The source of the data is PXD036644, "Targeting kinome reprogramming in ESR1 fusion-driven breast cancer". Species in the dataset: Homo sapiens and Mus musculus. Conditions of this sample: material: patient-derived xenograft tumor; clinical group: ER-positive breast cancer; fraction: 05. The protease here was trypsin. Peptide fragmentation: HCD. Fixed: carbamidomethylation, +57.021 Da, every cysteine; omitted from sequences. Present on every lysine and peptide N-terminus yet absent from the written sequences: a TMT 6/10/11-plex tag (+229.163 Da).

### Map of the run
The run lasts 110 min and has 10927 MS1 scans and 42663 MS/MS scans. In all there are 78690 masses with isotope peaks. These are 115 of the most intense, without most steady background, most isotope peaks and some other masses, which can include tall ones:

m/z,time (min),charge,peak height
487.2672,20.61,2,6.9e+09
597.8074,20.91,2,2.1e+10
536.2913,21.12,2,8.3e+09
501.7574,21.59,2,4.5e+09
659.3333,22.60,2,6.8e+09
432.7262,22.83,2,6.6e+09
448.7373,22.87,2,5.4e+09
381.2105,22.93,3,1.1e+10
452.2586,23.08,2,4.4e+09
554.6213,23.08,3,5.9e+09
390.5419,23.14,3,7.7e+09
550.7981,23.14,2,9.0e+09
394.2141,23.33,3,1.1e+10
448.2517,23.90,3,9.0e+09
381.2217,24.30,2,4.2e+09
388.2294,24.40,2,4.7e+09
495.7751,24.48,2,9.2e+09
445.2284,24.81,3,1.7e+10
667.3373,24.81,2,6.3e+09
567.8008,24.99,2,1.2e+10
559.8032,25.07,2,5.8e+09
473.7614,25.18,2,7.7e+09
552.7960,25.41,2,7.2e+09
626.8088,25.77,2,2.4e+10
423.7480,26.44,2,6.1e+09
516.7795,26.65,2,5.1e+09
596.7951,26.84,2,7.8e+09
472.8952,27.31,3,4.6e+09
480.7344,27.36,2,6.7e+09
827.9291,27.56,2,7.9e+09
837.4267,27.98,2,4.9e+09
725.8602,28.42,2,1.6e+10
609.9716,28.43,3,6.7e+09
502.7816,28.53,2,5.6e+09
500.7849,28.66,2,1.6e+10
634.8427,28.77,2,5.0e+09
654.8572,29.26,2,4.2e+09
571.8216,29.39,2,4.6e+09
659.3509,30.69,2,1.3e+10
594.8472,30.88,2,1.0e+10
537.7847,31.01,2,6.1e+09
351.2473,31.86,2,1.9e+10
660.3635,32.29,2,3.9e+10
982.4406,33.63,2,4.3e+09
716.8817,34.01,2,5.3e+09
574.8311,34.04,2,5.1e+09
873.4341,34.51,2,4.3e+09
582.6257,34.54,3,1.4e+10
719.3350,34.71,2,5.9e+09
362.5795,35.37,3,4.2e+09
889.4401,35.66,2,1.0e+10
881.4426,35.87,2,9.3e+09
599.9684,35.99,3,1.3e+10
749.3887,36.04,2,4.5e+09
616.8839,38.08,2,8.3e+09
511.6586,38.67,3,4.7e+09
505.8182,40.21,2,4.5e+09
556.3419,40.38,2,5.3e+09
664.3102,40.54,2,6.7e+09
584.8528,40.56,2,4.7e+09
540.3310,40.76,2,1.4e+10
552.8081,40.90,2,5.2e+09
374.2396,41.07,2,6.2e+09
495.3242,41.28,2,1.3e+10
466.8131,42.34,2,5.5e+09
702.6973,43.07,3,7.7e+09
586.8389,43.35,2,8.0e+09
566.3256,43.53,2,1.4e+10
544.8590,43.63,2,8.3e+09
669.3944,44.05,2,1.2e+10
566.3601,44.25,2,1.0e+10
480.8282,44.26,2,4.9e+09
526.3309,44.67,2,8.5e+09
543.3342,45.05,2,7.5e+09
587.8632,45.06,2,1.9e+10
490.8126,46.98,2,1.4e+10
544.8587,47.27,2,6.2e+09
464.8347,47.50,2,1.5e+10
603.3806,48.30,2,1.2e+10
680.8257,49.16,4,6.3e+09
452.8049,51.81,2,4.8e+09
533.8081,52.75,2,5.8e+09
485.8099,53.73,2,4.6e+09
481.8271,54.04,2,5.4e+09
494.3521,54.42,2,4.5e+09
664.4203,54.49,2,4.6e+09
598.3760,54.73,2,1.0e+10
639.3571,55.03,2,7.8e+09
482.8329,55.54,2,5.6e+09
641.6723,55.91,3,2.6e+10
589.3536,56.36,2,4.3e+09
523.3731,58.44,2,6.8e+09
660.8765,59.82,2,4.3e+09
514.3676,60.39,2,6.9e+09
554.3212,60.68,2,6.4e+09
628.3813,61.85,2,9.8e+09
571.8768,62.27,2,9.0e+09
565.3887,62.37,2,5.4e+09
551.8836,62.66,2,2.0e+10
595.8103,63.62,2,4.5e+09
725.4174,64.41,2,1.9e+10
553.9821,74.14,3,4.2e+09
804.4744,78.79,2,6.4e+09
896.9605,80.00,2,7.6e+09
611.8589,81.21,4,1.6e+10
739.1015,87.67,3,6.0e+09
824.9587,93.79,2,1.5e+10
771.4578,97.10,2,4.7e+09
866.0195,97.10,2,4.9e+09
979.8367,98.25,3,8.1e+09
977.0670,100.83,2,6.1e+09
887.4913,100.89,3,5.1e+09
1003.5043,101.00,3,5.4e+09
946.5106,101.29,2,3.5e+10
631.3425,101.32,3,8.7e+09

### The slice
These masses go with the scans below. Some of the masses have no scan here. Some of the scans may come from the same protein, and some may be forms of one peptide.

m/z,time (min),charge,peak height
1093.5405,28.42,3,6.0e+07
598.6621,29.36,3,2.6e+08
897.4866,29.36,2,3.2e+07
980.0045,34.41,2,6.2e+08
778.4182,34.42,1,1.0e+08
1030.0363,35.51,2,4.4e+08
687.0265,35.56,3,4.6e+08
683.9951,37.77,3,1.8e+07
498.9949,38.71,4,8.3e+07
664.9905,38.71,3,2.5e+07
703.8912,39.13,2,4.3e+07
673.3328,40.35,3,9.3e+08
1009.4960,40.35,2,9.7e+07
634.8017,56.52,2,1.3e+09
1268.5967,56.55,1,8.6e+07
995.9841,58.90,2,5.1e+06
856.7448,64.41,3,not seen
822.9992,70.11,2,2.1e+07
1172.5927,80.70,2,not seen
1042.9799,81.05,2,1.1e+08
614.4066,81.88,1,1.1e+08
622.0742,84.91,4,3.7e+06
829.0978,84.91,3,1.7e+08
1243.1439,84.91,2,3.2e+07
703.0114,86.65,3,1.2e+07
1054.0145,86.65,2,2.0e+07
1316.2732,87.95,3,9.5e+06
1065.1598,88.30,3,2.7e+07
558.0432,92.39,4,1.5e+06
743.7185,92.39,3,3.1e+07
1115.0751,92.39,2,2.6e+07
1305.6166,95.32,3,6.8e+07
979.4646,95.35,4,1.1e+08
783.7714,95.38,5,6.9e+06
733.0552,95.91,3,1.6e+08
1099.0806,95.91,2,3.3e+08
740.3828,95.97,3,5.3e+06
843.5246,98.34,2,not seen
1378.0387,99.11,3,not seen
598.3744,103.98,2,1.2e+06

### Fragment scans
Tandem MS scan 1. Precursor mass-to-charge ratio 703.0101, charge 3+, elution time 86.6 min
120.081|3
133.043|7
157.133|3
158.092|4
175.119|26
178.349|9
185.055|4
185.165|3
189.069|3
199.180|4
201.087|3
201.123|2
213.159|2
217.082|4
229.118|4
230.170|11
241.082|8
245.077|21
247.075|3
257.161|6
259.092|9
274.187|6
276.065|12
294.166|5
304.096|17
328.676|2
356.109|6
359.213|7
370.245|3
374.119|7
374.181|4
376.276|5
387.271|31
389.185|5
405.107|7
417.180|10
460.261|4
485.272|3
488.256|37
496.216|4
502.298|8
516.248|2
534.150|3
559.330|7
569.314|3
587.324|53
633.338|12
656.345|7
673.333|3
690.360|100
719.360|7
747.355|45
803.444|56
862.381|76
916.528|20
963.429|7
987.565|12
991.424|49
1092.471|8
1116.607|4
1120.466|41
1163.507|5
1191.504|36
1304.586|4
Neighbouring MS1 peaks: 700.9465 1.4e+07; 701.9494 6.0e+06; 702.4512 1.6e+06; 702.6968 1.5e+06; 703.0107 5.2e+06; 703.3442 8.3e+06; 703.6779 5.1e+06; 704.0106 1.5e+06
Peptide: EEVCDEEALLGMDLVR (confidence 0.99)
From: Secernin-3 (SCRN3, Q0VDG4)
Identified fragments: 133.043 Imm-C(cam), 158.092 y1-NH3+, 175.119 y1+, 185.165 LV-CO internal, 189.069 GM internal, 201.087 EA internal, 201.123 EV-CO internal, 213.159 LV internal, 217.082 DE-CO internal, 229.118 EV internal, 230.170 tag ion, 241.082 EE-H2O internal, 245.077 DE internal, 247.075 MD internal, 257.161 y2-NH3+, 259.092 EE internal, 274.187 y2+, 276.065 CD internal, 304.096 GMD internal, 356.109 DEE-H2O internal, 359.213 b1+, 370.245 y3-NH3+, 374.119 DEE internal, 387.271 y3+, 405.107 CDE internal, 417.180 LGMD internal, 460.261 a2+, 485.272 y4-NH3+, 488.256 b2+, 502.298 y4+, 534.150 CDEE internal, 559.330 a3+, 569.314 b3-H2O+, 587.324 b3+, 633.338 y5+, 673.333 y6-NH3+, 690.360 y6+, 719.360 a4+, 747.355 b4+, 803.444 y7+, 862.381 b5+, 916.528 y8+, 963.429 a6+, 987.565 y9+, 991.424 b6+, 1092.471 a7+, 1116.607 y10+, 1120.466 b7+, 1163.507 a8+, 1191.504 b8+, 1304.586 b9+

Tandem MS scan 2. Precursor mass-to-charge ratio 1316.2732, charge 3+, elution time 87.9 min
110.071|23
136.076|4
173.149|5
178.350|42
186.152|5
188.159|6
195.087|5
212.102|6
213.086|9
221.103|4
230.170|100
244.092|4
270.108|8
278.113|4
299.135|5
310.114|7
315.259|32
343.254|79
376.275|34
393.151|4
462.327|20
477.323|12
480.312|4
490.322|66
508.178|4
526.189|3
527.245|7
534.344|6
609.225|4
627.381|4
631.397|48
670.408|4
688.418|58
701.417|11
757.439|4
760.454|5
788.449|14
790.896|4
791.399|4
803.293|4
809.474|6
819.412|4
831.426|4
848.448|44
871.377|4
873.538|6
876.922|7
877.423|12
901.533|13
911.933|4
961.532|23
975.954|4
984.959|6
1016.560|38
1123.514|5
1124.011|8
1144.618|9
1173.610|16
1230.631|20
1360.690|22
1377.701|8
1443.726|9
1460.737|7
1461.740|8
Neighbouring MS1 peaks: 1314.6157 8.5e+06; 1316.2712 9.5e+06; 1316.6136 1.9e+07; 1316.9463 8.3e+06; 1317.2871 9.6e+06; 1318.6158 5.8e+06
Peptide: LFPNSLDQTDM[Oxidation]HGDSEYNIM[Oxidation]FGPDICGPGTK (confidence 0.90)
From: Calreticulin (CALR, P27797)
Identified fragments: 110.071 Imm-H, 136.076 Imm-Y, 195.087 HG internal, 212.102 PN internal, 213.086 PD internal, 230.170 tag ion, 244.092 DQ internal, 270.108 GPD internal, 278.113 YN internal, 299.135 PNS internal, 310.114 HGD internal, 315.259 a1+, 343.254 b1+, 376.275 y1+, 462.327 a2+, 477.323 y2+, 490.322 b2+, 527.245 PNSLD internal, 534.344 y3+, 631.397 y4+, 670.408 y5-H2O+, 688.418 y5+, 701.417 b4+, 760.454 a5+, 788.449 b5+, 819.412 y13++, 831.426 y6-NH3+, 848.448 y6+, 873.538 a6+, 901.533 b6+, 961.532 y7+, 1016.560 b7+, 1123.514 y18++, 1124.011 y18++ isotope, 1144.618 b8+, 1173.610 y9+, 1230.631 y10+, 1360.690 b10+, 1377.701 y11+, 1443.726 b11-CH4SO+, 1460.737 y12-CH4SO+, 1461.740 y12-CH4SO+ isotope

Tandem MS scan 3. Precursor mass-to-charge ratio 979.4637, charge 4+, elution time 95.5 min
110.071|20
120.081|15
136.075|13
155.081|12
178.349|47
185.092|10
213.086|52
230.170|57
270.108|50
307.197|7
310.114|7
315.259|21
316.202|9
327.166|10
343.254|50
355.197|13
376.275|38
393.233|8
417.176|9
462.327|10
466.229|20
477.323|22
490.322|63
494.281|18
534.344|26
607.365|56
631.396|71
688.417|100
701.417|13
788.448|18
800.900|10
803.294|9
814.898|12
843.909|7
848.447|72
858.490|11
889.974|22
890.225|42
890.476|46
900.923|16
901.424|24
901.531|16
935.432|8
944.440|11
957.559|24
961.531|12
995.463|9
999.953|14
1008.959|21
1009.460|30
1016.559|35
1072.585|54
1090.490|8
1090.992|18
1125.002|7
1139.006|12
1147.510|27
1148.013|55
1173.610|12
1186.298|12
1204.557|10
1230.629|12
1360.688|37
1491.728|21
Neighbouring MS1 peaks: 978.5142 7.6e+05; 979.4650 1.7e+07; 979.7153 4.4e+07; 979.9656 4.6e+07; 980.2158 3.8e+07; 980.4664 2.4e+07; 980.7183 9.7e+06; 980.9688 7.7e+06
Compared with scan 2, the neutral mass is about 31.97 Da lighter. Recurring here: that scan's y2+, y3+, y4+, y5+, y6+, y7+, y9+ and y10+.
Peptide: LFPNSLDQTDMHGDSEYNIMFGPDICGPGTK (confidence 0.99)
From: Calreticulin (CALR, P27797)
Identified fragments: 110.071 Imm-H, 120.081 Imm-F, 136.075 Imm-Y, 155.081 GP internal, 185.092 PD-CO internal, 213.086 PD internal, 230.170 tag ion, 270.108 GPD internal, 307.197 y4-H2O++, 310.114 HGD internal, 315.259 a1+, 316.202 y4++, 343.254 b1+, 376.275 y1+, 417.176 FGPD internal, 462.327 a2+, 477.323 y2+, 490.322 b2+, 534.344 y3+, 631.396 y4+, 688.417 y5+, 701.417 b4+, 788.448 b5+, 814.898 b12++, 848.447 y6+, 900.923 b14++, 901.424 b14++ isotope, 901.531 b6+, 935.432 b15-H2O++, 944.440 b15++, 961.531 y7+, 999.953 b16-H2O++, 1008.959 b16++, 1009.460 b16++ isotope, 1016.559 b7+, 1090.490 b17++, 1090.992 b17++ isotope, 1139.006 b18-NH3++, 1147.510 b18++, 1148.013 b18++ isotope, 1173.610 y9+, 1230.629 y10+, 1360.688 b10+, 1491.728 b11+

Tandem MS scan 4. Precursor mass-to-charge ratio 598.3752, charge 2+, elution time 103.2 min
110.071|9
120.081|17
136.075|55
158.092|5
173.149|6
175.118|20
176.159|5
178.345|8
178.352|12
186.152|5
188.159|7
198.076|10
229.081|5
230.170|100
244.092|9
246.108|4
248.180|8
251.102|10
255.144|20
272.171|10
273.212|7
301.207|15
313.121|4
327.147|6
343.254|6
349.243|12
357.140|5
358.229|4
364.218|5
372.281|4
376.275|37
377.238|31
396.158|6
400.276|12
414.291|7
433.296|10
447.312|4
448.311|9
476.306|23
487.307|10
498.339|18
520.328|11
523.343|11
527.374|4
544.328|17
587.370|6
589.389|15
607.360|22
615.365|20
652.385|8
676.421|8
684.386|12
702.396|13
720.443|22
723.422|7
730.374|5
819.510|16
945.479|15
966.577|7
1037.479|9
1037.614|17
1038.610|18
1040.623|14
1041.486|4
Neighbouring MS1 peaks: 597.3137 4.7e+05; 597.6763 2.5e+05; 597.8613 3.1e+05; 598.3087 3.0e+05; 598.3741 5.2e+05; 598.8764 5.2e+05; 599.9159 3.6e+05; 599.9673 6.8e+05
Peptide: FVLSSGK (confidence 0.99)
From: Calreticulin (CALR, P27797)
Identified fragments: 120.081 Imm-F, 230.170 tag ion, 349.243 a1+, 376.275 y1+, 377.238 b1+, 433.296 y2+, 448.311 a2+, 476.306 b2+, 520.328 y3+, 589.389 b3+, 607.360 y4+, 676.421 b4+, 720.443 y5+, 819.510 y6+

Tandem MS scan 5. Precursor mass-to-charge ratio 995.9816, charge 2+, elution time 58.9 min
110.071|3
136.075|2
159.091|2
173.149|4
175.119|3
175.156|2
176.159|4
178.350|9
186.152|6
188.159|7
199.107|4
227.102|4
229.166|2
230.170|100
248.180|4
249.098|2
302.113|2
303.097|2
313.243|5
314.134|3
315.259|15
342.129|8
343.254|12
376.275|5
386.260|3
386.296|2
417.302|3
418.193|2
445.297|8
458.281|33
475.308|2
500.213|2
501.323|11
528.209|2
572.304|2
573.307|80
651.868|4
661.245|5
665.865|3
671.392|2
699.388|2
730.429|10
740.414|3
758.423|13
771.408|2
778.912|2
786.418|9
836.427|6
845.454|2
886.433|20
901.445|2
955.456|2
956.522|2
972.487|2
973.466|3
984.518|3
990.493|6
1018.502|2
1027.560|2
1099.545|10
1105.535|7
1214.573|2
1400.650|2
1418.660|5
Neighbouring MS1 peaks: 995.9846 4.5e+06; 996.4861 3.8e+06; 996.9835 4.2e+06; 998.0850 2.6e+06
Peptide: IDDPTDSKPEDWD (confidence 0.99)
From: Calreticulin (CALR, P27797)
Identified fragments: 159.091 Imm-W, 199.107 PT internal, 227.102 PE internal, 230.170 tag ion, 302.113 y2-H2O+, 314.134 DPT internal, 315.259 a1+, 342.129 PED internal, 343.254 b1+, 417.302 SK-CO internal, 445.297 SK internal, 458.281 b2+, 528.209 PEDW internal, 573.307 b3+, 661.245 y5+, 665.865 b8++, 671.392 SKPE internal, 699.388 KPED internal, 758.423 PTDSK internal, 771.408 b5+, 778.912 b10++, 836.427 b11++, 886.433 b6+, 955.456 b7-H2O+, 973.466 b7+, 1018.502 y6+, 1105.535 y7+, 1400.650 y10-H2O+, 1418.660 y10+

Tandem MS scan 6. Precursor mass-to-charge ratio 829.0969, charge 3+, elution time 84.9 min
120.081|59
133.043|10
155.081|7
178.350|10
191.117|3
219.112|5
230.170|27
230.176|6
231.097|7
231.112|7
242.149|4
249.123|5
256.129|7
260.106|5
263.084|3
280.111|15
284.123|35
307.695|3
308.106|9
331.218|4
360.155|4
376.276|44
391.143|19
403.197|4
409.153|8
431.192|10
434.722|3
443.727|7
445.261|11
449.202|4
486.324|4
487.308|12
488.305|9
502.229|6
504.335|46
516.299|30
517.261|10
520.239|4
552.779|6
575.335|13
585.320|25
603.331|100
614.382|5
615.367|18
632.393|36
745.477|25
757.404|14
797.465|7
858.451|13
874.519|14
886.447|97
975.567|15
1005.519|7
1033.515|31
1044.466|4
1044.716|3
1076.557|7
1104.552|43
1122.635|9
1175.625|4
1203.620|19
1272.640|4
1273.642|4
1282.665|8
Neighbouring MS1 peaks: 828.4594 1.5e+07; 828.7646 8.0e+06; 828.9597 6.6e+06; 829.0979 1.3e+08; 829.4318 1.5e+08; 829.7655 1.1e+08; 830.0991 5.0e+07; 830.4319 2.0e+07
Peptide: TNASPGEFAVCFTELQQK (confidence 0.99)
From: 2'-5'-oligoadenylate synthase 2 (OAS2, P29728)
Identified fragments: 120.081 Imm-F, 133.043 Imm-C(cam), 155.081 PG internal, 191.117 FA-CO internal, 219.112 FA internal, 230.170 tag ion, 231.097 TE internal, 231.112 FT-H2O internal, 242.149 LQ internal, 249.123 FT internal, 256.129 ASP internal, 260.106 VC internal, 280.111 CF-CO internal, 284.123 PGE internal, 308.106 CF internal, 331.218 b1+, 376.276 y1+, 391.143 CFT-H2O internal, 409.153 CFT internal, 431.192 PGEF internal, 445.261 b2+, 486.324 y2-H2O+, 487.308 y2-NH3+, 488.305 a3+, 502.229 PGEFA internal, 504.335 y2+, 516.299 b3+, 575.335 a4+, 585.320 b4-H2O+, 603.331 b4+, 614.382 y3-H2O+, 615.367 y3-NH3+, 632.393 y3+, 745.477 y4+, 757.404 b6+, 858.451 a7+, 874.519 y5+, 886.447 b7+, 975.567 y6+, 1005.519 a8+, 1033.515 b8+, 1076.557 a9+, 1104.552 b9+, 1122.635 y7+, 1175.625 a10+, 1203.620 b10+, 1282.665 y8+

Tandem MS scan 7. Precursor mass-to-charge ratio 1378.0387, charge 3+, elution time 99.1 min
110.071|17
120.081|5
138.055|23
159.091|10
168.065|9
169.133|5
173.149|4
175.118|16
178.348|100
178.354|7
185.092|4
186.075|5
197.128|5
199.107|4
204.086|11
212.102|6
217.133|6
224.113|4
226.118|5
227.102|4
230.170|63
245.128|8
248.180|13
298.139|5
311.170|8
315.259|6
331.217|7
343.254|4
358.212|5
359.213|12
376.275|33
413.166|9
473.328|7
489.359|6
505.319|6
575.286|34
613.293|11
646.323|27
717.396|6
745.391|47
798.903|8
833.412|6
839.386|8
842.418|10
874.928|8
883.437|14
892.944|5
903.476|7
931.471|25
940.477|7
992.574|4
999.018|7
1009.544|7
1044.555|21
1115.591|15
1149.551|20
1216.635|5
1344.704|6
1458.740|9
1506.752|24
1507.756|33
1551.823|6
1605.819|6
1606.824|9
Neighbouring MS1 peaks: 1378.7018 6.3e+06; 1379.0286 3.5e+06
Peptide: ETDAVWLATQNHSTLVTETTVVPFLPVNPEYSSTR (confidence 0.99)
From: ARF GTPase-activating protein GIT2 (Git2, Q9JLQ2, Mus musculus)
Identified fragments: 110.071 Imm-H, 120.081 Imm-F, 159.091 Imm-W, 169.133 VP-CO internal, 175.118 y1+, 197.128 VP internal, 199.107 PE-CO internal, 212.102 NP internal, 217.133 PF-CO internal, 227.102 PE internal, 230.170 tag ion, 245.128 PF internal, 311.170 PVN internal, 331.217 a1+, 358.212 PFL internal, 359.213 b1+, 575.286 b3+, 613.293 y5+, 646.323 b4+, 717.396 a5+, 745.391 b5+, 833.412 b13-NH3++, 839.386 y7+, 883.437 b14-H2O++, 903.476 y16++, 931.471 b6+, 940.477 b15-NH3++, 1044.555 b7+, 1115.591 b8+, 1149.551 y10+, 1216.635 b9+, 1344.704 b10+, 1458.740 b11+, 1506.752 y13+, 1507.756 y13+ isotope, 1605.819 y14+, 1606.824 y14+ isotope

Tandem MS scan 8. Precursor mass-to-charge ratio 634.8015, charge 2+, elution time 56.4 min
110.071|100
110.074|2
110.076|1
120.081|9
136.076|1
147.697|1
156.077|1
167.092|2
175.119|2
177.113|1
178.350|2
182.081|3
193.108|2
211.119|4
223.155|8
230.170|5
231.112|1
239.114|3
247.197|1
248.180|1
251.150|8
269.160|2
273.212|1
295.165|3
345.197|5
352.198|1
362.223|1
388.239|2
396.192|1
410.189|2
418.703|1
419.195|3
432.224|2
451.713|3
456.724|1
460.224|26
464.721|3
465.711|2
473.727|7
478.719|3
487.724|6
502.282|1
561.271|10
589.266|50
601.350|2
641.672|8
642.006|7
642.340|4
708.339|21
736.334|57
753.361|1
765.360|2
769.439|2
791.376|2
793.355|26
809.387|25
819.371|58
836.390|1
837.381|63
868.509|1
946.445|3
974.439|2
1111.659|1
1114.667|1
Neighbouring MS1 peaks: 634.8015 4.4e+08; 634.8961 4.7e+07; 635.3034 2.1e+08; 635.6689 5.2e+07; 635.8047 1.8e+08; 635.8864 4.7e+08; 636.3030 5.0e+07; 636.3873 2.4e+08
Peptide: DDEFTHLY (confidence 0.99)
From: Calreticulin (CALR, P27797)
Identified fragments: 110.071 Imm-H, 120.081 Imm-F, 136.076 Imm-Y, 182.081 y1+, 211.119 TH-CO internal, 223.155 HL-CO internal, 230.170 tag ion, 239.114 TH internal, 251.150 HL internal, 295.165 y2+, 345.197 b1+, 352.198 THL internal, 396.192 y6-H2O++, 432.224 y3+, 460.224 b2+, 478.719 b6-H2O++, 487.724 b6++, 561.271 a3+, 589.266 b3+, 708.339 a4+, 736.334 b4+, 791.376 y6-H2O+, 809.387 y6+, 819.371 b5-H2O+, 837.381 b5+, 946.445 a6+, 974.439 b6+

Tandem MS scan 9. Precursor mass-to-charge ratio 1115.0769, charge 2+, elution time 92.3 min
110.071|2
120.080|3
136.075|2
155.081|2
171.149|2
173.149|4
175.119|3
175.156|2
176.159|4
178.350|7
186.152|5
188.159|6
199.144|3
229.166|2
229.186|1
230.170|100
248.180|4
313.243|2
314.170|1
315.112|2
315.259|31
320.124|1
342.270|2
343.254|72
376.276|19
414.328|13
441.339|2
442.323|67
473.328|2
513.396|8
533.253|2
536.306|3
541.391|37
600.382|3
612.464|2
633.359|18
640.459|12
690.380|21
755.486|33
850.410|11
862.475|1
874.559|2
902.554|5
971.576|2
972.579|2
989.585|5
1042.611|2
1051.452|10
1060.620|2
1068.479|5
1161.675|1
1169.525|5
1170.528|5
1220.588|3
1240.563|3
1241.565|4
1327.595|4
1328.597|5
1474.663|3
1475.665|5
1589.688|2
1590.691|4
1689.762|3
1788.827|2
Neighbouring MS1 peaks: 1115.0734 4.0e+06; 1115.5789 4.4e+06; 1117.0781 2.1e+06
Peptide: LVVVDFSATW[Dioxidation]CGPCK (confidence 0.90)
From: Thioredoxin (TXN, P10599)
Identified fragments: 120.080 Imm-F, 155.081 GP internal, 171.149 VV-CO internal, 199.144 VV internal, 230.170 tag ion, 314.170 VVD internal, 315.112 CGP internal, 315.259 a1+, 320.124 TW[Dioxidation] internal, 343.254 b1+, 376.276 y1+, 414.328 a2+, 442.323 b2+, 513.396 a3+, 536.306 y2+, 541.391 b3+, 612.464 a4+, 633.359 y3+, 640.459 b4+, 690.380 y4+, 755.486 b5+, 850.410 y5+, 874.559 a6+, 902.554 b6+, 971.576 b7-H2O+, 989.585 b7+, 1042.611 b8-H2O+, 1051.452 y6-NH3+, 1060.620 b8+, 1068.479 y6+, 1161.675 b9+, 1169.525 y7+, 1170.528 y7+ isotope, 1240.563 y8+, 1241.565 y8+ isotope, 1327.595 y9+, 1328.597 y9+ isotope, 1474.663 y10+, 1475.665 y10+ isotope, 1589.688 y11+

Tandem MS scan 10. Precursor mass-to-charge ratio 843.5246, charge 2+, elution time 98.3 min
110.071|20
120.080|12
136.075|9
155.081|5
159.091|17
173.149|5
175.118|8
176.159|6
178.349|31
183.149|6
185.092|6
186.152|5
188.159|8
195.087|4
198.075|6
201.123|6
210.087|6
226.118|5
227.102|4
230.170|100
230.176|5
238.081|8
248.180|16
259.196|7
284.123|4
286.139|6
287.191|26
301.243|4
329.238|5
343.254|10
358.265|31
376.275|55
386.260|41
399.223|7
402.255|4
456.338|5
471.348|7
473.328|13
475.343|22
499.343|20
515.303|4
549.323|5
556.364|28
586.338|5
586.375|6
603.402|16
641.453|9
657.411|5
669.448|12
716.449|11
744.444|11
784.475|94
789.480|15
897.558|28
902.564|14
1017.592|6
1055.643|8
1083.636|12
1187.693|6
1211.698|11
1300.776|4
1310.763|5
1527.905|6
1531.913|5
Peptide: GVLGLDLWQVK (confidence 0.99)
From: Calreticulin (CALR, P27797)
Identified fragments: 159.091 Imm-W, 230.170 tag ion, 259.196 a1+, 286.139 GLD internal, 287.191 b1+, 358.265 a2+, 376.275 y1+, 386.260 b2+, 399.223 LGLD internal, 471.348 a3+, 475.343 y2+, 499.343 b3+, 556.364 b4+, 586.375 y3-NH3+, 603.402 y3+, 641.453 a5+, 669.448 b5+, 784.475 b6+, 789.480 y4+, 897.558 b7+, 902.564 y5+, 1017.592 y6+, 1055.643 a8+, 1083.636 b8+, 1187.693 y8+, 1211.698 b9+, 1300.776 y9+, 1310.763 b10+

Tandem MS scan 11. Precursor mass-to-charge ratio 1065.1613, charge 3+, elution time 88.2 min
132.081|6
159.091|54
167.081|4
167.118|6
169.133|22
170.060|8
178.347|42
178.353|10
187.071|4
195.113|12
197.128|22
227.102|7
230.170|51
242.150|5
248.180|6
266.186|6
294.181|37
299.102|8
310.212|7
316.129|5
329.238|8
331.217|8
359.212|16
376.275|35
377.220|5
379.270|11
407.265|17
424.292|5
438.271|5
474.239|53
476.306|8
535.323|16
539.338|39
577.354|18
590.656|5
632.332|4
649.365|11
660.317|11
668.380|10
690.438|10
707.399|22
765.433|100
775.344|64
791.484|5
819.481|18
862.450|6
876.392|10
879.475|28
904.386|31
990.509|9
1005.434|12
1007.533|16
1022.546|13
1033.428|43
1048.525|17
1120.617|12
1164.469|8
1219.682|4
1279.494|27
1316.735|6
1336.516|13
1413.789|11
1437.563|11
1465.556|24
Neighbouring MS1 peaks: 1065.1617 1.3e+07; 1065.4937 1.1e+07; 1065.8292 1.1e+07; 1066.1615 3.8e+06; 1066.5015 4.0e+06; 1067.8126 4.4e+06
Peptide: EDWDEEMDGEWEPPVIQNPEYK (confidence 0.99)
From: Calreticulin (CALR, P27797)
Identified fragments: 159.091 Imm-W, 167.118 PP-CO internal, 169.133 PV-CO internal, 187.071 GE internal, 195.113 PP internal, 197.128 PV internal, 227.102 EP internal, 230.170 tag ion, 242.150 IQ internal, 294.181 PPV internal, 310.212 PVI internal, 316.129 EW internal, 331.217 a1+, 359.212 b1+, 376.275 y1+, 407.265 PPVI internal, 438.271 PVIQ internal, 474.239 b2+, 535.323 PPVIQ internal, 539.338 y2+, 649.365 PPVIQN internal, 660.317 b3+, 668.380 y3+, 707.399 y10++, 765.433 y4+, 775.344 b4+, 862.450 y5-NH3+, 876.392 a5+, 879.475 y5+, 904.386 b5+, 990.509 y6-NH3+, 1005.434 a6+, 1007.533 y6+, 1033.428 b6+, 1120.617 y7+, 1164.469 b7+, 1219.682 y8+, 1279.494 b8+, 1316.735 y9+, 1336.516 b9+, 1413.789 y10+, 1437.563 a10+, 1465.556 b10+

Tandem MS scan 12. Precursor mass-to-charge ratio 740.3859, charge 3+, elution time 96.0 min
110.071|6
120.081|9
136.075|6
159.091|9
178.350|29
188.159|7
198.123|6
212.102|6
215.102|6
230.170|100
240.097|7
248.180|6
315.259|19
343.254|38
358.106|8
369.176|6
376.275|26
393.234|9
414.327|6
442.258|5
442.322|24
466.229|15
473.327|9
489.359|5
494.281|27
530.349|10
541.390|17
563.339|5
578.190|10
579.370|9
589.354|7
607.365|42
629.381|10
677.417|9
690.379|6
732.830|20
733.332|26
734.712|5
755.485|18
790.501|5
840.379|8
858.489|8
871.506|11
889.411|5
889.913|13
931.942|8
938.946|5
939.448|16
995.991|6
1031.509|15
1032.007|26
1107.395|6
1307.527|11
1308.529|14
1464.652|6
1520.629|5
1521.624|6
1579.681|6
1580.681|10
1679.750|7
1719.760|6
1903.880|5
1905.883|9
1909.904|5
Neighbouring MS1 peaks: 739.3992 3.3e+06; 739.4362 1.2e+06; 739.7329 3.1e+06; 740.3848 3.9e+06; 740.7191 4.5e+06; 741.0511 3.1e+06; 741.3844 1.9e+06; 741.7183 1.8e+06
Peptide: unidentified

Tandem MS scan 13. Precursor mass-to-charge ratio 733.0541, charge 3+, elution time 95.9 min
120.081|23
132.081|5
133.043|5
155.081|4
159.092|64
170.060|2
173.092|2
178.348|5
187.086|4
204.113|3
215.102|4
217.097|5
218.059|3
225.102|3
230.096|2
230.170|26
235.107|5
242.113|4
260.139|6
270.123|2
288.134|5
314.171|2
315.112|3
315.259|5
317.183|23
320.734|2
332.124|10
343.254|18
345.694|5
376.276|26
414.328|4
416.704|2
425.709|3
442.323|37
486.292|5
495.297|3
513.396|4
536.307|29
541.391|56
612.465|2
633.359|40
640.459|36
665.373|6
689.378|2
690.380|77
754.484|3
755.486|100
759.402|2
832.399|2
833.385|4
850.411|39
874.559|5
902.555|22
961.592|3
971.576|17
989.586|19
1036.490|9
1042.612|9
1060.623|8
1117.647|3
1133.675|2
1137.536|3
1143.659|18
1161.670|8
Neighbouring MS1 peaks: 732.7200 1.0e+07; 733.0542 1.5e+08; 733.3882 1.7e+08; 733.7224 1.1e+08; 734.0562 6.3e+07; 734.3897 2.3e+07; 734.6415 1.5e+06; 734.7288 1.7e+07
Against scan 9, the neutral mass is about 32.00 Da lighter. Recurring here: scan 9's b7+, b8+, b9+, y1+, y2+, y3+, y4+ and y5+. Moved by the same mass: scan 9's y6+ to 1036.490, y7+ to 1137.536.
Peptide: LVVVDFSATWCGPCK (confidence 0.99)
From: Thioredoxin (TXN, P10599)
Identified fragments: 120.081 Imm-F, 133.043 Imm-C(cam), 155.081 GP internal, 159.092 Imm-W, 173.092 AT internal, 215.102 VD internal, 217.097 FS-H2O internal, 218.059 CG internal, 230.170 tag ion, 235.107 FS internal, 260.139 TW-CO internal, 270.123 TW-H2O internal, 288.134 TW internal, 314.171 VVD internal, 315.112 CGP internal, 315.259 a1+, 317.183 y3++, 343.254 b1+, 345.694 y4++, 376.276 y1+, 414.328 a2+, 425.709 y5++, 442.323 b2+, 513.396 a3+, 536.307 y2+, 541.391 b3+, 612.465 a4+, 633.359 y3+, 640.459 b4+, 690.380 y4+, 755.486 b5+, 833.385 y5-NH3+, 850.411 y5+, 874.559 a6+, 902.555 b6+, 961.592 a7+, 971.576 b7-H2O+, 989.586 b7+, 1036.490 y6+, 1042.612 b8-H2O+, 1060.623 b8+, 1133.675 a9+, 1137.536 y7+, 1143.659 b9-H2O+, 1161.670 b9+

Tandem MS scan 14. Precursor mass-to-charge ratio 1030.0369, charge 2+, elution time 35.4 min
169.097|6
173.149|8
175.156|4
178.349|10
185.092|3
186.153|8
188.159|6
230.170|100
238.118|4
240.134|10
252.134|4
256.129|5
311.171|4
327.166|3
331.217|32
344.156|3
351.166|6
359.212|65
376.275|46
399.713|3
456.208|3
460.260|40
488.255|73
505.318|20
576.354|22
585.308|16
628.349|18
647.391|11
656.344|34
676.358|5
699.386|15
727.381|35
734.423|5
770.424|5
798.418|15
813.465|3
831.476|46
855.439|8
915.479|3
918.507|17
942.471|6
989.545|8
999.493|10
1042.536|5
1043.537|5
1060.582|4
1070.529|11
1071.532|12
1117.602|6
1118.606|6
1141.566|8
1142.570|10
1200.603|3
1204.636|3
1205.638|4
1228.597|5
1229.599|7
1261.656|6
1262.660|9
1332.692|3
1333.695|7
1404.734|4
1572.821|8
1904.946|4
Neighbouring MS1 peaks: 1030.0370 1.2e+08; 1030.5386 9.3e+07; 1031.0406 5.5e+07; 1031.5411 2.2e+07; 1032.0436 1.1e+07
Peptide: EEPAAAGSGAASPSAAEK (confidence 0.99)
From: Myristoylated alanine-rich C-kinase substrate (MARCKS, P29966)
Identified fragments: 169.097 PA internal, 185.092 SP internal, 230.170 tag ion, 238.118 ASP-H2O internal, 240.134 PAA internal, 256.129 ASP internal, 311.171 PAAA internal, 327.166 AASP internal, 331.217 a1+, 359.212 b1+, 376.275 y1+, 456.208 PSAAE internal, 460.260 a2+, 488.255 b2+, 505.318 y2+, 576.354 y3+, 585.308 b3+, 628.349 a4+, 647.391 y4+, 656.344 b4+, 699.386 a5+, 727.381 b5+, 734.423 y5+, 770.424 a6+, 798.418 b6+, 813.465 y6-H2O+, 831.476 y6+, 855.439 b7+, 918.507 y7+, 942.471 b8+, 989.545 y8+, 999.493 b9+, 1042.536 a10+, 1043.537 a10+ isotope, 1060.582 y9+, 1070.529 b10+, 1071.532 b10+ isotope, 1117.602 y10+, 1118.606 y10+ isotope, 1141.566 b11+, 1142.570 b11+ isotope, 1200.603 a12+, 1204.636 y11+, 1205.638 y11+ isotope, 1228.597 b12+, 1229.599 b12+ isotope, 1261.656 y12+, 1262.660 y12+ isotope, 1332.692 y13+

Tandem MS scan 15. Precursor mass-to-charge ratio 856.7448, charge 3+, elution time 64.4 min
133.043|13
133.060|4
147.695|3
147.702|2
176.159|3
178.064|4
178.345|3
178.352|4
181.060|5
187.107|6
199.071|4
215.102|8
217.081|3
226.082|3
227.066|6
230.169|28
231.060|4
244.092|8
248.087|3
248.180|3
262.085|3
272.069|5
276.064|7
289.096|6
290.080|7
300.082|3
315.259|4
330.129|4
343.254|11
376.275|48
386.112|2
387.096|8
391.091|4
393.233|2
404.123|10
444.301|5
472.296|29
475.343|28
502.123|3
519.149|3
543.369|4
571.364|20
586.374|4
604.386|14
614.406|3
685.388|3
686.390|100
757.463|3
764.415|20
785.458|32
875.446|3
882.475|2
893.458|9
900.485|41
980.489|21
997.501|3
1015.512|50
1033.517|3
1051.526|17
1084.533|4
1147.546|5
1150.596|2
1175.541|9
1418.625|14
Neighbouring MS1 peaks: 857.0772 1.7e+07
Peptide: LEVDVDDCQDVASECEVK (confidence 0.99)
From: Thioredoxin (TXN, P10599)
Identified fragments: 133.043 Imm-C(cam), 187.107 VD-CO internal, 199.071 SE-H2O internal, 215.102 VD internal, 217.081 SE internal, 230.169 tag ion, 231.060 DD internal, 244.092 QD internal, 262.085 EC-CO internal, 272.069 EC-H2O internal, 276.064 DC internal, 289.096 CQ internal, 290.080 EC internal, 315.259 a1+, 330.129 DVD internal, 343.254 b1+, 376.275 y1+, 391.091 DDC internal, 404.123 DCQ internal, 444.301 a2+, 472.296 b2+, 475.343 y2+, 519.149 DDCQ internal, 543.369 a3+, 571.364 b3+, 586.374 y3-H2O+, 604.386 y3+, 686.390 b4+, 757.463 a5+, 764.415 y4+, 785.458 b5+, 875.446 y5-H2O+, 882.475 b6-H2O+, 893.458 y5+, 900.485 b6+, 980.489 y6+, 997.501 b7-H2O+, 1015.512 b7+, 1033.517 y7-H2O+, 1051.526 y7+, 1147.546 a8+, 1150.596 y8+, 1175.541 b8+, 1418.625 b10+

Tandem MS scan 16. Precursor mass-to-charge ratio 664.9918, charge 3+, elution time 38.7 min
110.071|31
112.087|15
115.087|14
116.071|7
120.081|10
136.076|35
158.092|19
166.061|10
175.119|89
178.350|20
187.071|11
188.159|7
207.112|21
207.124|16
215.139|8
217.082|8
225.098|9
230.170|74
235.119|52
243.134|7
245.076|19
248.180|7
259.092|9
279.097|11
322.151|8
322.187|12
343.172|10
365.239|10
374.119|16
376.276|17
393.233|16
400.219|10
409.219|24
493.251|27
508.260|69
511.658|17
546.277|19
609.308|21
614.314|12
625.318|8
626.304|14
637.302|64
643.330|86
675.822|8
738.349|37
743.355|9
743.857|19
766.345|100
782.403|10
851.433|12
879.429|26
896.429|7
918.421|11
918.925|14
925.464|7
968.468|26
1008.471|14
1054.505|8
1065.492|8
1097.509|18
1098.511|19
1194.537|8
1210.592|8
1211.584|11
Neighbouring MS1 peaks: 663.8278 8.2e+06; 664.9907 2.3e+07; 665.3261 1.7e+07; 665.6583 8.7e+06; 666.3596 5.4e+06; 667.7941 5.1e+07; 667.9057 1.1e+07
Peptide: YDEELEGERPHSFR (confidence 0.99)
From: U4/U6.U5 tri-snRNP-associated protein 1 (SART1, O43290)
Identified fragments: 110.071 Imm-H, 112.087 Imm-R-NH3, 120.081 Imm-F, 136.076 Imm-Y, 158.092 y1-NH3+, 175.119 y1+, 187.071 EG internal, 207.124 PH-CO internal, 215.139 EL-CO internal, 217.082 DE-CO internal, 225.098 HS internal, 230.170 tag ion, 235.119 PH internal, 243.134 EL internal, 245.076 DE internal, 259.092 EE internal, 322.151 PHS internal, 322.187 y2+, 343.172 GER internal, 365.239 a1+, 374.119 DEE internal, 393.233 b1+, 400.219 y6++, 409.219 y3+, 493.251 y8++, 508.260 b2+, 546.277 y4+, 609.308 a3+, 614.314 y10++, 625.318 y5-H2O+, 626.304 y5-NH3+, 637.302 b3+, 643.330 y5+, 675.822 b9++, 738.349 a4+, 743.355 y12++, 766.345 b4+, 782.403 y6-NH3+, 851.433 a5+, 879.429 b5+, 968.468 y8-NH3+, 1008.471 b6+, 1065.492 b7+, 1097.509 y9-NH3+, 1098.511 y9-NH3+ isotope, 1194.537 b8+, 1210.592 y10-NH3+, 1211.584 y10-NH3+ isotope

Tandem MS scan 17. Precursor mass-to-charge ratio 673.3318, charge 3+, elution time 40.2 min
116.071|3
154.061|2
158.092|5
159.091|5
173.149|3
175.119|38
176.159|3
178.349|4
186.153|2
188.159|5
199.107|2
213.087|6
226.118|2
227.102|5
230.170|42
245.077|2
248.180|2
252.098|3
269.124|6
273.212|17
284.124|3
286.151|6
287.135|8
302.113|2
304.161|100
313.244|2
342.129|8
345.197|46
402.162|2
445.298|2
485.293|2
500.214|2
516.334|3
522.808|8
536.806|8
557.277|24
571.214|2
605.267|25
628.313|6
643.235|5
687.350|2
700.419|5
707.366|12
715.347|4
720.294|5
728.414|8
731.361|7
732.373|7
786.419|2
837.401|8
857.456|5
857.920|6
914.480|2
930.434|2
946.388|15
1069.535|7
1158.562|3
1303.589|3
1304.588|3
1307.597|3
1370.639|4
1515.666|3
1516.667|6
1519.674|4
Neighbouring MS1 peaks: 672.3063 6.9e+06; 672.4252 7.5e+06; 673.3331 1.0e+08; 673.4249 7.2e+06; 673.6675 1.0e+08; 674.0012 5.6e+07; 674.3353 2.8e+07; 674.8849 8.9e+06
Peptide: DPDASKPEDWDER (confidence 0.99)
From: Calreticulin (CALR, P27797)
Identified fragments: 158.092 y1-NH3+, 159.091 Imm-W, 175.119 y1+, 199.107 PE-CO internal, 213.087 PD internal, 227.102 PE internal, 230.170 tag ion, 245.077 ED internal, 284.124 PDA internal, 286.151 y2-H2O+, 287.135 y2-NH3+, 302.113 DW internal, 304.161 y2+, 342.129 PED internal, 345.197 b1+, 402.162 y3-NH3+, 445.298 SK internal, 516.334 ASK internal, 536.806 b6++, 557.277 b3+, 605.267 y4+, 628.313 b4+, 643.235 PEDWD internal, 687.350 a5+, 707.366 b9++, 715.347 b5+, 720.294 y5+, 728.414 PDASK internal, 731.361 y10++, 837.401 y12++, 857.920 b11++, 946.388 y7+

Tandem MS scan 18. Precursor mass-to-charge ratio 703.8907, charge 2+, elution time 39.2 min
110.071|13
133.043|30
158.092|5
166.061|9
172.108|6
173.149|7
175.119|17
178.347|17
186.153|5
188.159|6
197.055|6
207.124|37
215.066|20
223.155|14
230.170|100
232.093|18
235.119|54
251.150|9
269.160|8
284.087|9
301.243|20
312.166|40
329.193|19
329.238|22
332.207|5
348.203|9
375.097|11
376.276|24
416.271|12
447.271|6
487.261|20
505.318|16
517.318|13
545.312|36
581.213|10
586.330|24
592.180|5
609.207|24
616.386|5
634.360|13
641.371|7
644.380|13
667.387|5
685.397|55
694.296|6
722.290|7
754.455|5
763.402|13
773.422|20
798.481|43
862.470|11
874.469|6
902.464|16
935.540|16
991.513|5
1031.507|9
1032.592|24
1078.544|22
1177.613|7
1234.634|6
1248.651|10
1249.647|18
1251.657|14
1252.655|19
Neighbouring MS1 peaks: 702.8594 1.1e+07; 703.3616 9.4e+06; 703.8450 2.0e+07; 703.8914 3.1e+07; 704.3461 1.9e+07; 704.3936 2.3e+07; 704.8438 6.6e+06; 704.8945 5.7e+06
Peptide: VSEVEEEK (confidence 0.99)
From: U4/U6.U5 tri-snRNP-associated protein 1 (SART1, O43290)
Identified fragments: 230.170 tag ion, 301.243 a1+, 329.238 b1+, 376.276 y1+, 416.271 b2+, 505.318 y2+, 517.318 a3+, 545.312 b3+, 616.386 a4+, 634.360 y3+, 644.380 b4+, 763.402 y4+, 773.422 b5+, 862.470 y5+, 874.469 a6+, 902.464 b6+, 991.513 y6+, 1031.507 b7+, 1078.544 y7+

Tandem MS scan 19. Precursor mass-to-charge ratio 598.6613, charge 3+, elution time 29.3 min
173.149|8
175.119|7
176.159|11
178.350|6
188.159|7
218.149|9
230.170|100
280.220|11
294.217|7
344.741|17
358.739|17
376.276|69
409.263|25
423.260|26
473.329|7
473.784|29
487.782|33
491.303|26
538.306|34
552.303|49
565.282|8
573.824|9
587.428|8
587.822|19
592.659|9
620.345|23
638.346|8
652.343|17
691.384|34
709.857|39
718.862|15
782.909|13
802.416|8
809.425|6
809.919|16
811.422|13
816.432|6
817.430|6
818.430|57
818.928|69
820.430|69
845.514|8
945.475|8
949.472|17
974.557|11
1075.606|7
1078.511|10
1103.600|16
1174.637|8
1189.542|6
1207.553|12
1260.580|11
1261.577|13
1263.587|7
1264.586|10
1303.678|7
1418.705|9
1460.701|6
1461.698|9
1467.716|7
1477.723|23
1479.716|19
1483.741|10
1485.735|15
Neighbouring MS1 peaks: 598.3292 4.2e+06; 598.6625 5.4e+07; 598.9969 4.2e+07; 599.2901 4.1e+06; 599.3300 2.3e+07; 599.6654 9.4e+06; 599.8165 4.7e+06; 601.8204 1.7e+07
Peptide: KEEEEAEDK (confidence 0.99)
From: Calreticulin (CALR, P27797)
Identified fragments: 230.170 tag ion, 294.217 b1++, 358.739 b2++, 376.276 y1+, 423.260 b3++, 487.782 b4++, 491.303 y2+, 552.303 b5++, 587.428 b1+, 587.822 b6++, 592.659 parent-H2O+++, 620.345 y3+, 652.343 b7++, 691.384 y4+, 709.857 b8++, 802.416 y5-H2O+, 820.430 y5+, 845.514 b3+, 949.472 y6+, 974.557 b4+, 1075.606 a5+, 1078.511 y7+, 1103.600 b5+, 1174.637 b6+, 1189.542 y8-H2O+, 1207.553 y8+, 1303.678 b7+, 1418.705 b8+

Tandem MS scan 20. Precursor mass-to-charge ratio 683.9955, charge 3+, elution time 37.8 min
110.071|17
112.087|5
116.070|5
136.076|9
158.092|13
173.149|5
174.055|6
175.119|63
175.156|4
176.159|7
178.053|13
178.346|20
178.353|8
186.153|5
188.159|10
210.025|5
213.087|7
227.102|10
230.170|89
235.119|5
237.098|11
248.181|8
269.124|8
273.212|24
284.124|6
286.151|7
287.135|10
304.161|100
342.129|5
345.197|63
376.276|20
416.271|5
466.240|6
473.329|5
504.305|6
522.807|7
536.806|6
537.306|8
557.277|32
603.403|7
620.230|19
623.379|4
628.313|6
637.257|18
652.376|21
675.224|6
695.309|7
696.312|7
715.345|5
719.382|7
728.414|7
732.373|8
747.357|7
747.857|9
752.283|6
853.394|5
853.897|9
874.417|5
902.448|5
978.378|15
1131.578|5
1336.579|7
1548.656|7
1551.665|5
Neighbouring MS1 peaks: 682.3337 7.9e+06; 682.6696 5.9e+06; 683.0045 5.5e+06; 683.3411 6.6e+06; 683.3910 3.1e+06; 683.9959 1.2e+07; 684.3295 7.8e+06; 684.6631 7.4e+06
Compared with scan 17, the neutral mass is about 31.99 Da heavier. Shared peaks include that scan's b1+, b3+, b4+, b5+, b6++, y1+ and y2+. Moved by the same mass, divided by the ion's charge: scan 17's y4+ to 637.257, y5+ to 752.283, y7+ to 978.378, y10++ to 747.357, y12++ to 853.394.
Peptide: DPDASKPEDW[Dioxidation]DER (confidence 0.90)
From: Calreticulin (CALR, P27797)
Identified fragments: 112.087 Imm-R-NH3, 158.092 y1-NH3+, 175.119 y1+, 213.087 PD internal, 227.102 PE internal, 230.170 tag ion, 284.124 PDA internal, 286.151 y2-H2O+, 287.135 y2-NH3+, 304.161 y2+, 342.129 PED internal, 345.197 b1+, 536.806 b6++, 537.306 b6++ isotope, 557.277 b3+, 620.230 y4-NH3+, 628.313 b4+, 637.257 y4+, 675.224 PEDW[Dioxidation]D internal, 715.345 b5+, 728.414 PDASK internal, 747.357 y10++, 747.857 y10++ isotope, 752.283 y5+, 853.394 y12++, 853.897 y12++ isotope, 978.378 y7+

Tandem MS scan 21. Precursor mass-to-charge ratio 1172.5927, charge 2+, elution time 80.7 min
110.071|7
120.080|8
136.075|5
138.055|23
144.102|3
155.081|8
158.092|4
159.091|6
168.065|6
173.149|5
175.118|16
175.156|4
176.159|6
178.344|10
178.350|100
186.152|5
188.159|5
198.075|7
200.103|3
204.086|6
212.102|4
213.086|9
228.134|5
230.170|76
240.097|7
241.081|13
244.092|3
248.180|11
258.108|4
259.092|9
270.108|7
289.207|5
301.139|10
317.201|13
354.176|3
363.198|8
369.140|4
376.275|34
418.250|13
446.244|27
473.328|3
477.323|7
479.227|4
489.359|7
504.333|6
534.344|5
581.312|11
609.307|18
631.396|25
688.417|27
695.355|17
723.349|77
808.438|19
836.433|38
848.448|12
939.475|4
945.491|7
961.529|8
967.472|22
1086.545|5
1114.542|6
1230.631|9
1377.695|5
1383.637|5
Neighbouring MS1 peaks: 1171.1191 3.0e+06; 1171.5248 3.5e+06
Compared with scan 3, this peptide measures about 1570.65 Da lighter. Shared peaks include that scan's y1+, y2+, y3+, y4+, y5+, y6+, y7+ and y10+.
Peptide: SEYNIMFGPDICGPGTK (confidence 0.99)
From: Calreticulin (CALR, P27797)
Identified fragments: 120.080 Imm-F, 136.075 Imm-Y, 155.081 GP internal, 212.102 GPG internal, 213.086 PD internal, 228.134 NI internal, 230.170 tag ion, 270.108 GPD internal, 289.207 a1+, 317.201 b1+, 376.275 y1+, 418.250 a2+, 446.244 b2+, 477.323 y2+, 534.344 y3+, 581.312 a3+, 609.307 b3+, 631.396 y4+, 688.417 y5+, 695.355 a4+, 723.349 b4+, 808.438 a5+, 836.433 b5+, 848.448 y6+, 939.475 a6+, 961.529 y7+, 967.472 b6+, 1086.545 a7+, 1114.542 b7+, 1230.631 y10+, 1377.695 y11+, 1383.637 b10+

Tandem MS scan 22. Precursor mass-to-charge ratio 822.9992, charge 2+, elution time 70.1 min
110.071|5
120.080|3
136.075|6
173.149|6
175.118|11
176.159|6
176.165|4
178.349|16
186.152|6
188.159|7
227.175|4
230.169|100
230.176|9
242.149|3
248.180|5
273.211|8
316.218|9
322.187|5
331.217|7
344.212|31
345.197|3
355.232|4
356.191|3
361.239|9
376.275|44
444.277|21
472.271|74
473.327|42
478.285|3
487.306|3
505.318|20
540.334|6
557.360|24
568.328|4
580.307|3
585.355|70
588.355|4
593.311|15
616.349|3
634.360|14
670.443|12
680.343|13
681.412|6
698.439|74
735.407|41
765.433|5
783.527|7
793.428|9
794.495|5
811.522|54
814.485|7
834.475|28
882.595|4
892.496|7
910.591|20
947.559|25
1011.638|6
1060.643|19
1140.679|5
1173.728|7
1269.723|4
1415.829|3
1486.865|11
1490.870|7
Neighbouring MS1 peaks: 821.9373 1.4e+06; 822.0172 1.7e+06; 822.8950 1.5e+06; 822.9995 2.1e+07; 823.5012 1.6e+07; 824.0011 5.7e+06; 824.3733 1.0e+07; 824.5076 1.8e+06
Peptide: NQLLLVTEEK (confidence 0.99)
From: MORC family CW-type zinc finger protein 3 (MORC3, Q14149)
Identified fragments: 227.175 LL internal, 230.169 tag ion, 242.149 QL internal, 316.218 a1+, 344.212 b1+, 355.232 QLL internal, 376.275 y1+, 444.277 a2+, 472.271 b2+, 487.306 y2-H2O+, 505.318 y2+, 557.360 a3+, 568.328 b3-NH3+, 585.355 b3+, 616.349 y3-H2O+, 634.360 y3+, 670.443 a4+, 681.412 b4-NH3+, 698.439 b4+, 735.407 y4+, 783.527 a5+, 794.495 b5-NH3+, 811.522 b5+, 814.485 parent-NH3++, 834.475 y5+, 882.595 a6+, 910.591 b6+, 947.559 y6+, 1011.638 b7+, 1060.643 y7+, 1140.679 b8+, 1173.728 y8+, 1269.723 b9+

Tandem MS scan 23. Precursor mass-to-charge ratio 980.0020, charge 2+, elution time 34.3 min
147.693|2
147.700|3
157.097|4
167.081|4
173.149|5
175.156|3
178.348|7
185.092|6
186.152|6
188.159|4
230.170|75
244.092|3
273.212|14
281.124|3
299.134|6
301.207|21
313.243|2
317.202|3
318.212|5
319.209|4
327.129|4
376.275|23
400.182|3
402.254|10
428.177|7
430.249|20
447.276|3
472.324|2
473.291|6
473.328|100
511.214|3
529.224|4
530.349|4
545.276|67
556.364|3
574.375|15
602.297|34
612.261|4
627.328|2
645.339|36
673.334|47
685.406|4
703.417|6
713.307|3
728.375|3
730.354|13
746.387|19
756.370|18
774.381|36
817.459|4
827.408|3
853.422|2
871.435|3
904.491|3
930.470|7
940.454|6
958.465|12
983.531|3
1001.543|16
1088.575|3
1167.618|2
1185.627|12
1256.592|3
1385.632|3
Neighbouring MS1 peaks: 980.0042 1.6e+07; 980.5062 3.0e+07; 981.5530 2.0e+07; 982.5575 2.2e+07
Peptide: AEDGATPSPSNETPK (confidence 0.99)
From: Myristoylated alanine-rich C-kinase substrate (MARCKS, P29966)
Identified fragments: 157.097 PS-CO internal, 167.081 PS-H2O internal, 185.092 PS internal, 230.170 tag ion, 244.092 NE internal, 273.212 a1+, 281.124 PSN-H2O internal, 299.134 PSN internal, 301.207 b1+, 376.275 y1+, 402.254 a2+, 428.177 PSNE internal, 430.249 b2+, 473.328 y2+, 529.224 PSNET internal, 545.276 b3+, 556.364 y3-H2O+, 574.375 y3+, 602.297 b4+, 612.261 PSPSNE internal, 645.339 a5+, 673.334 b5+, 685.406 y4-H2O+, 703.417 y4+, 746.387 a6+, 756.370 b6-H2O+, 774.381 b6+, 817.459 y5+, 853.422 b7-H2O+, 871.435 b7+, 904.491 y6+, 930.470 a8+, 940.454 b8-H2O+, 958.465 b8+, 983.531 y7-H2O+, 1001.543 y7+, 1088.575 y8+, 1167.618 y9-H2O+, 1185.627 y9+, 1256.592 b11+, 1385.632 b12+

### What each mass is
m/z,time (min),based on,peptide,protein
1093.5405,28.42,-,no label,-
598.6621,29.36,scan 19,KEEEEAEDK,CALR
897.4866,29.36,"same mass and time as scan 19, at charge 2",KEEEEAEDK,CALR
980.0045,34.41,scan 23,AEDGATPSPSNETPK,MARCKS
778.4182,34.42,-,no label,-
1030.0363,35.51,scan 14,EEPAAAGSGAASPSAAEK,MARCKS
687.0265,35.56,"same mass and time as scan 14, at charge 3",EEPAAAGSGAASPSAAEK,MARCKS
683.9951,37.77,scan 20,DPDASKPEDW[Dioxidation]DER,CALR
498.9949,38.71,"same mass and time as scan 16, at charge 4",YDEELEGERPHSFR,SART1
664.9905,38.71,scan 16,YDEELEGERPHSFR,SART1
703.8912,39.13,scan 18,VSEVEEEK,SART1
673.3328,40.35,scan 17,DPDASKPEDWDER,CALR
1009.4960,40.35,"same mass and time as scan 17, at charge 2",DPDASKPEDWDER,CALR
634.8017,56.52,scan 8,DDEFTHLY,CALR
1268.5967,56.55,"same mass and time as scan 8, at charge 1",DDEFTHLY,CALR
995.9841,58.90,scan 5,IDDPTDSKPEDWD,CALR
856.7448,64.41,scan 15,LEVDVDDCQDVASECEVK,TXN
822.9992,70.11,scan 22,NQLLLVTEEK,MORC3
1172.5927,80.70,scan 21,SEYNIMFGPDICGPGTK,CALR
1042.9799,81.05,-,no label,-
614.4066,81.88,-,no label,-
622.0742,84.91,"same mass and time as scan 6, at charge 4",TNASPGEFAVCFTELQQK,OAS2
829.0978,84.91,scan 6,TNASPGEFAVCFTELQQK,OAS2
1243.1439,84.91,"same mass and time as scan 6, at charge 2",TNASPGEFAVCFTELQQK,OAS2
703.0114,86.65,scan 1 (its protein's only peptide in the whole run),EEVCDEEALLGMDLVR,SCRN3 (rests on one peptide)
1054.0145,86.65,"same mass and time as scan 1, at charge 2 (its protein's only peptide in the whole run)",EEVCDEEALLGMDLVR,SCRN3 (rests on one peptide)
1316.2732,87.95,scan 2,LFPNSLDQTDM[Oxidation]HGDSEYNIM[Oxidation]FGPDICGPGTK,CALR
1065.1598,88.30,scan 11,EDWDEEMDGEWEPPVIQNPEYK,CALR
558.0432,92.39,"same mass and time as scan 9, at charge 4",LVVVDFSATW[Dioxidation]CGPCK,TXN
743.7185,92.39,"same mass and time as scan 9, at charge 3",LVVVDFSATW[Dioxidation]CGPCK,TXN
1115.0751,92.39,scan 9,LVVVDFSATW[Dioxidation]CGPCK,TXN
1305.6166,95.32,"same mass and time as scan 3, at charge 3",LFPNSLDQTDMHGDSEYNIMFGPDICGPGTK,CALR
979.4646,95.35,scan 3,LFPNSLDQTDMHGDSEYNIMFGPDICGPGTK,CALR
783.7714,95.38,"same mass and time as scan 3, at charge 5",LFPNSLDQTDMHGDSEYNIMFGPDICGPGTK,CALR
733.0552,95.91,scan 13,LVVVDFSATWCGPCK,TXN
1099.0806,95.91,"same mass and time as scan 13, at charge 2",LVVVDFSATWCGPCK,TXN
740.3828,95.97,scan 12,no label,-
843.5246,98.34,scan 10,GVLGLDLWQVK,CALR
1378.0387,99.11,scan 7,ETDAVWLATQNHSTLVTETTVVPFLPVNPEYSSTR,Git2
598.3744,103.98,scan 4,FVLSSGK,CALR

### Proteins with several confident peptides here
- Scans 2, 3, 4, 5, 8, 10, 11, 17, 19, 20 and 21: 9 peptides of Calreticulin (CALR, P27797). These scans cover residues 49-55, 112-142, 165-172, 210-222, 225-237, 251-272, 312-322 and 377-385 of its 417 residues.
- Scans 9, 13 and 15: 2 peptides of Thioredoxin (TXN, P10599). These scans cover residues 22-36 and 55-72 of its 105 residues.
- Scans 14 and 23: 2 peptides of Myristoylated alanine-rich C-kinase substrate (MARCKS, P29966). These scans cover residues 70-87 and 138-152 of its 332 residues.
- Scans 16 and 18: 2 peptides of U4/U6.U5 tri-snRNP-associated protein 1 (SART1, O43290). These scans cover residues 337-350 and 447-454 of its 800 residues.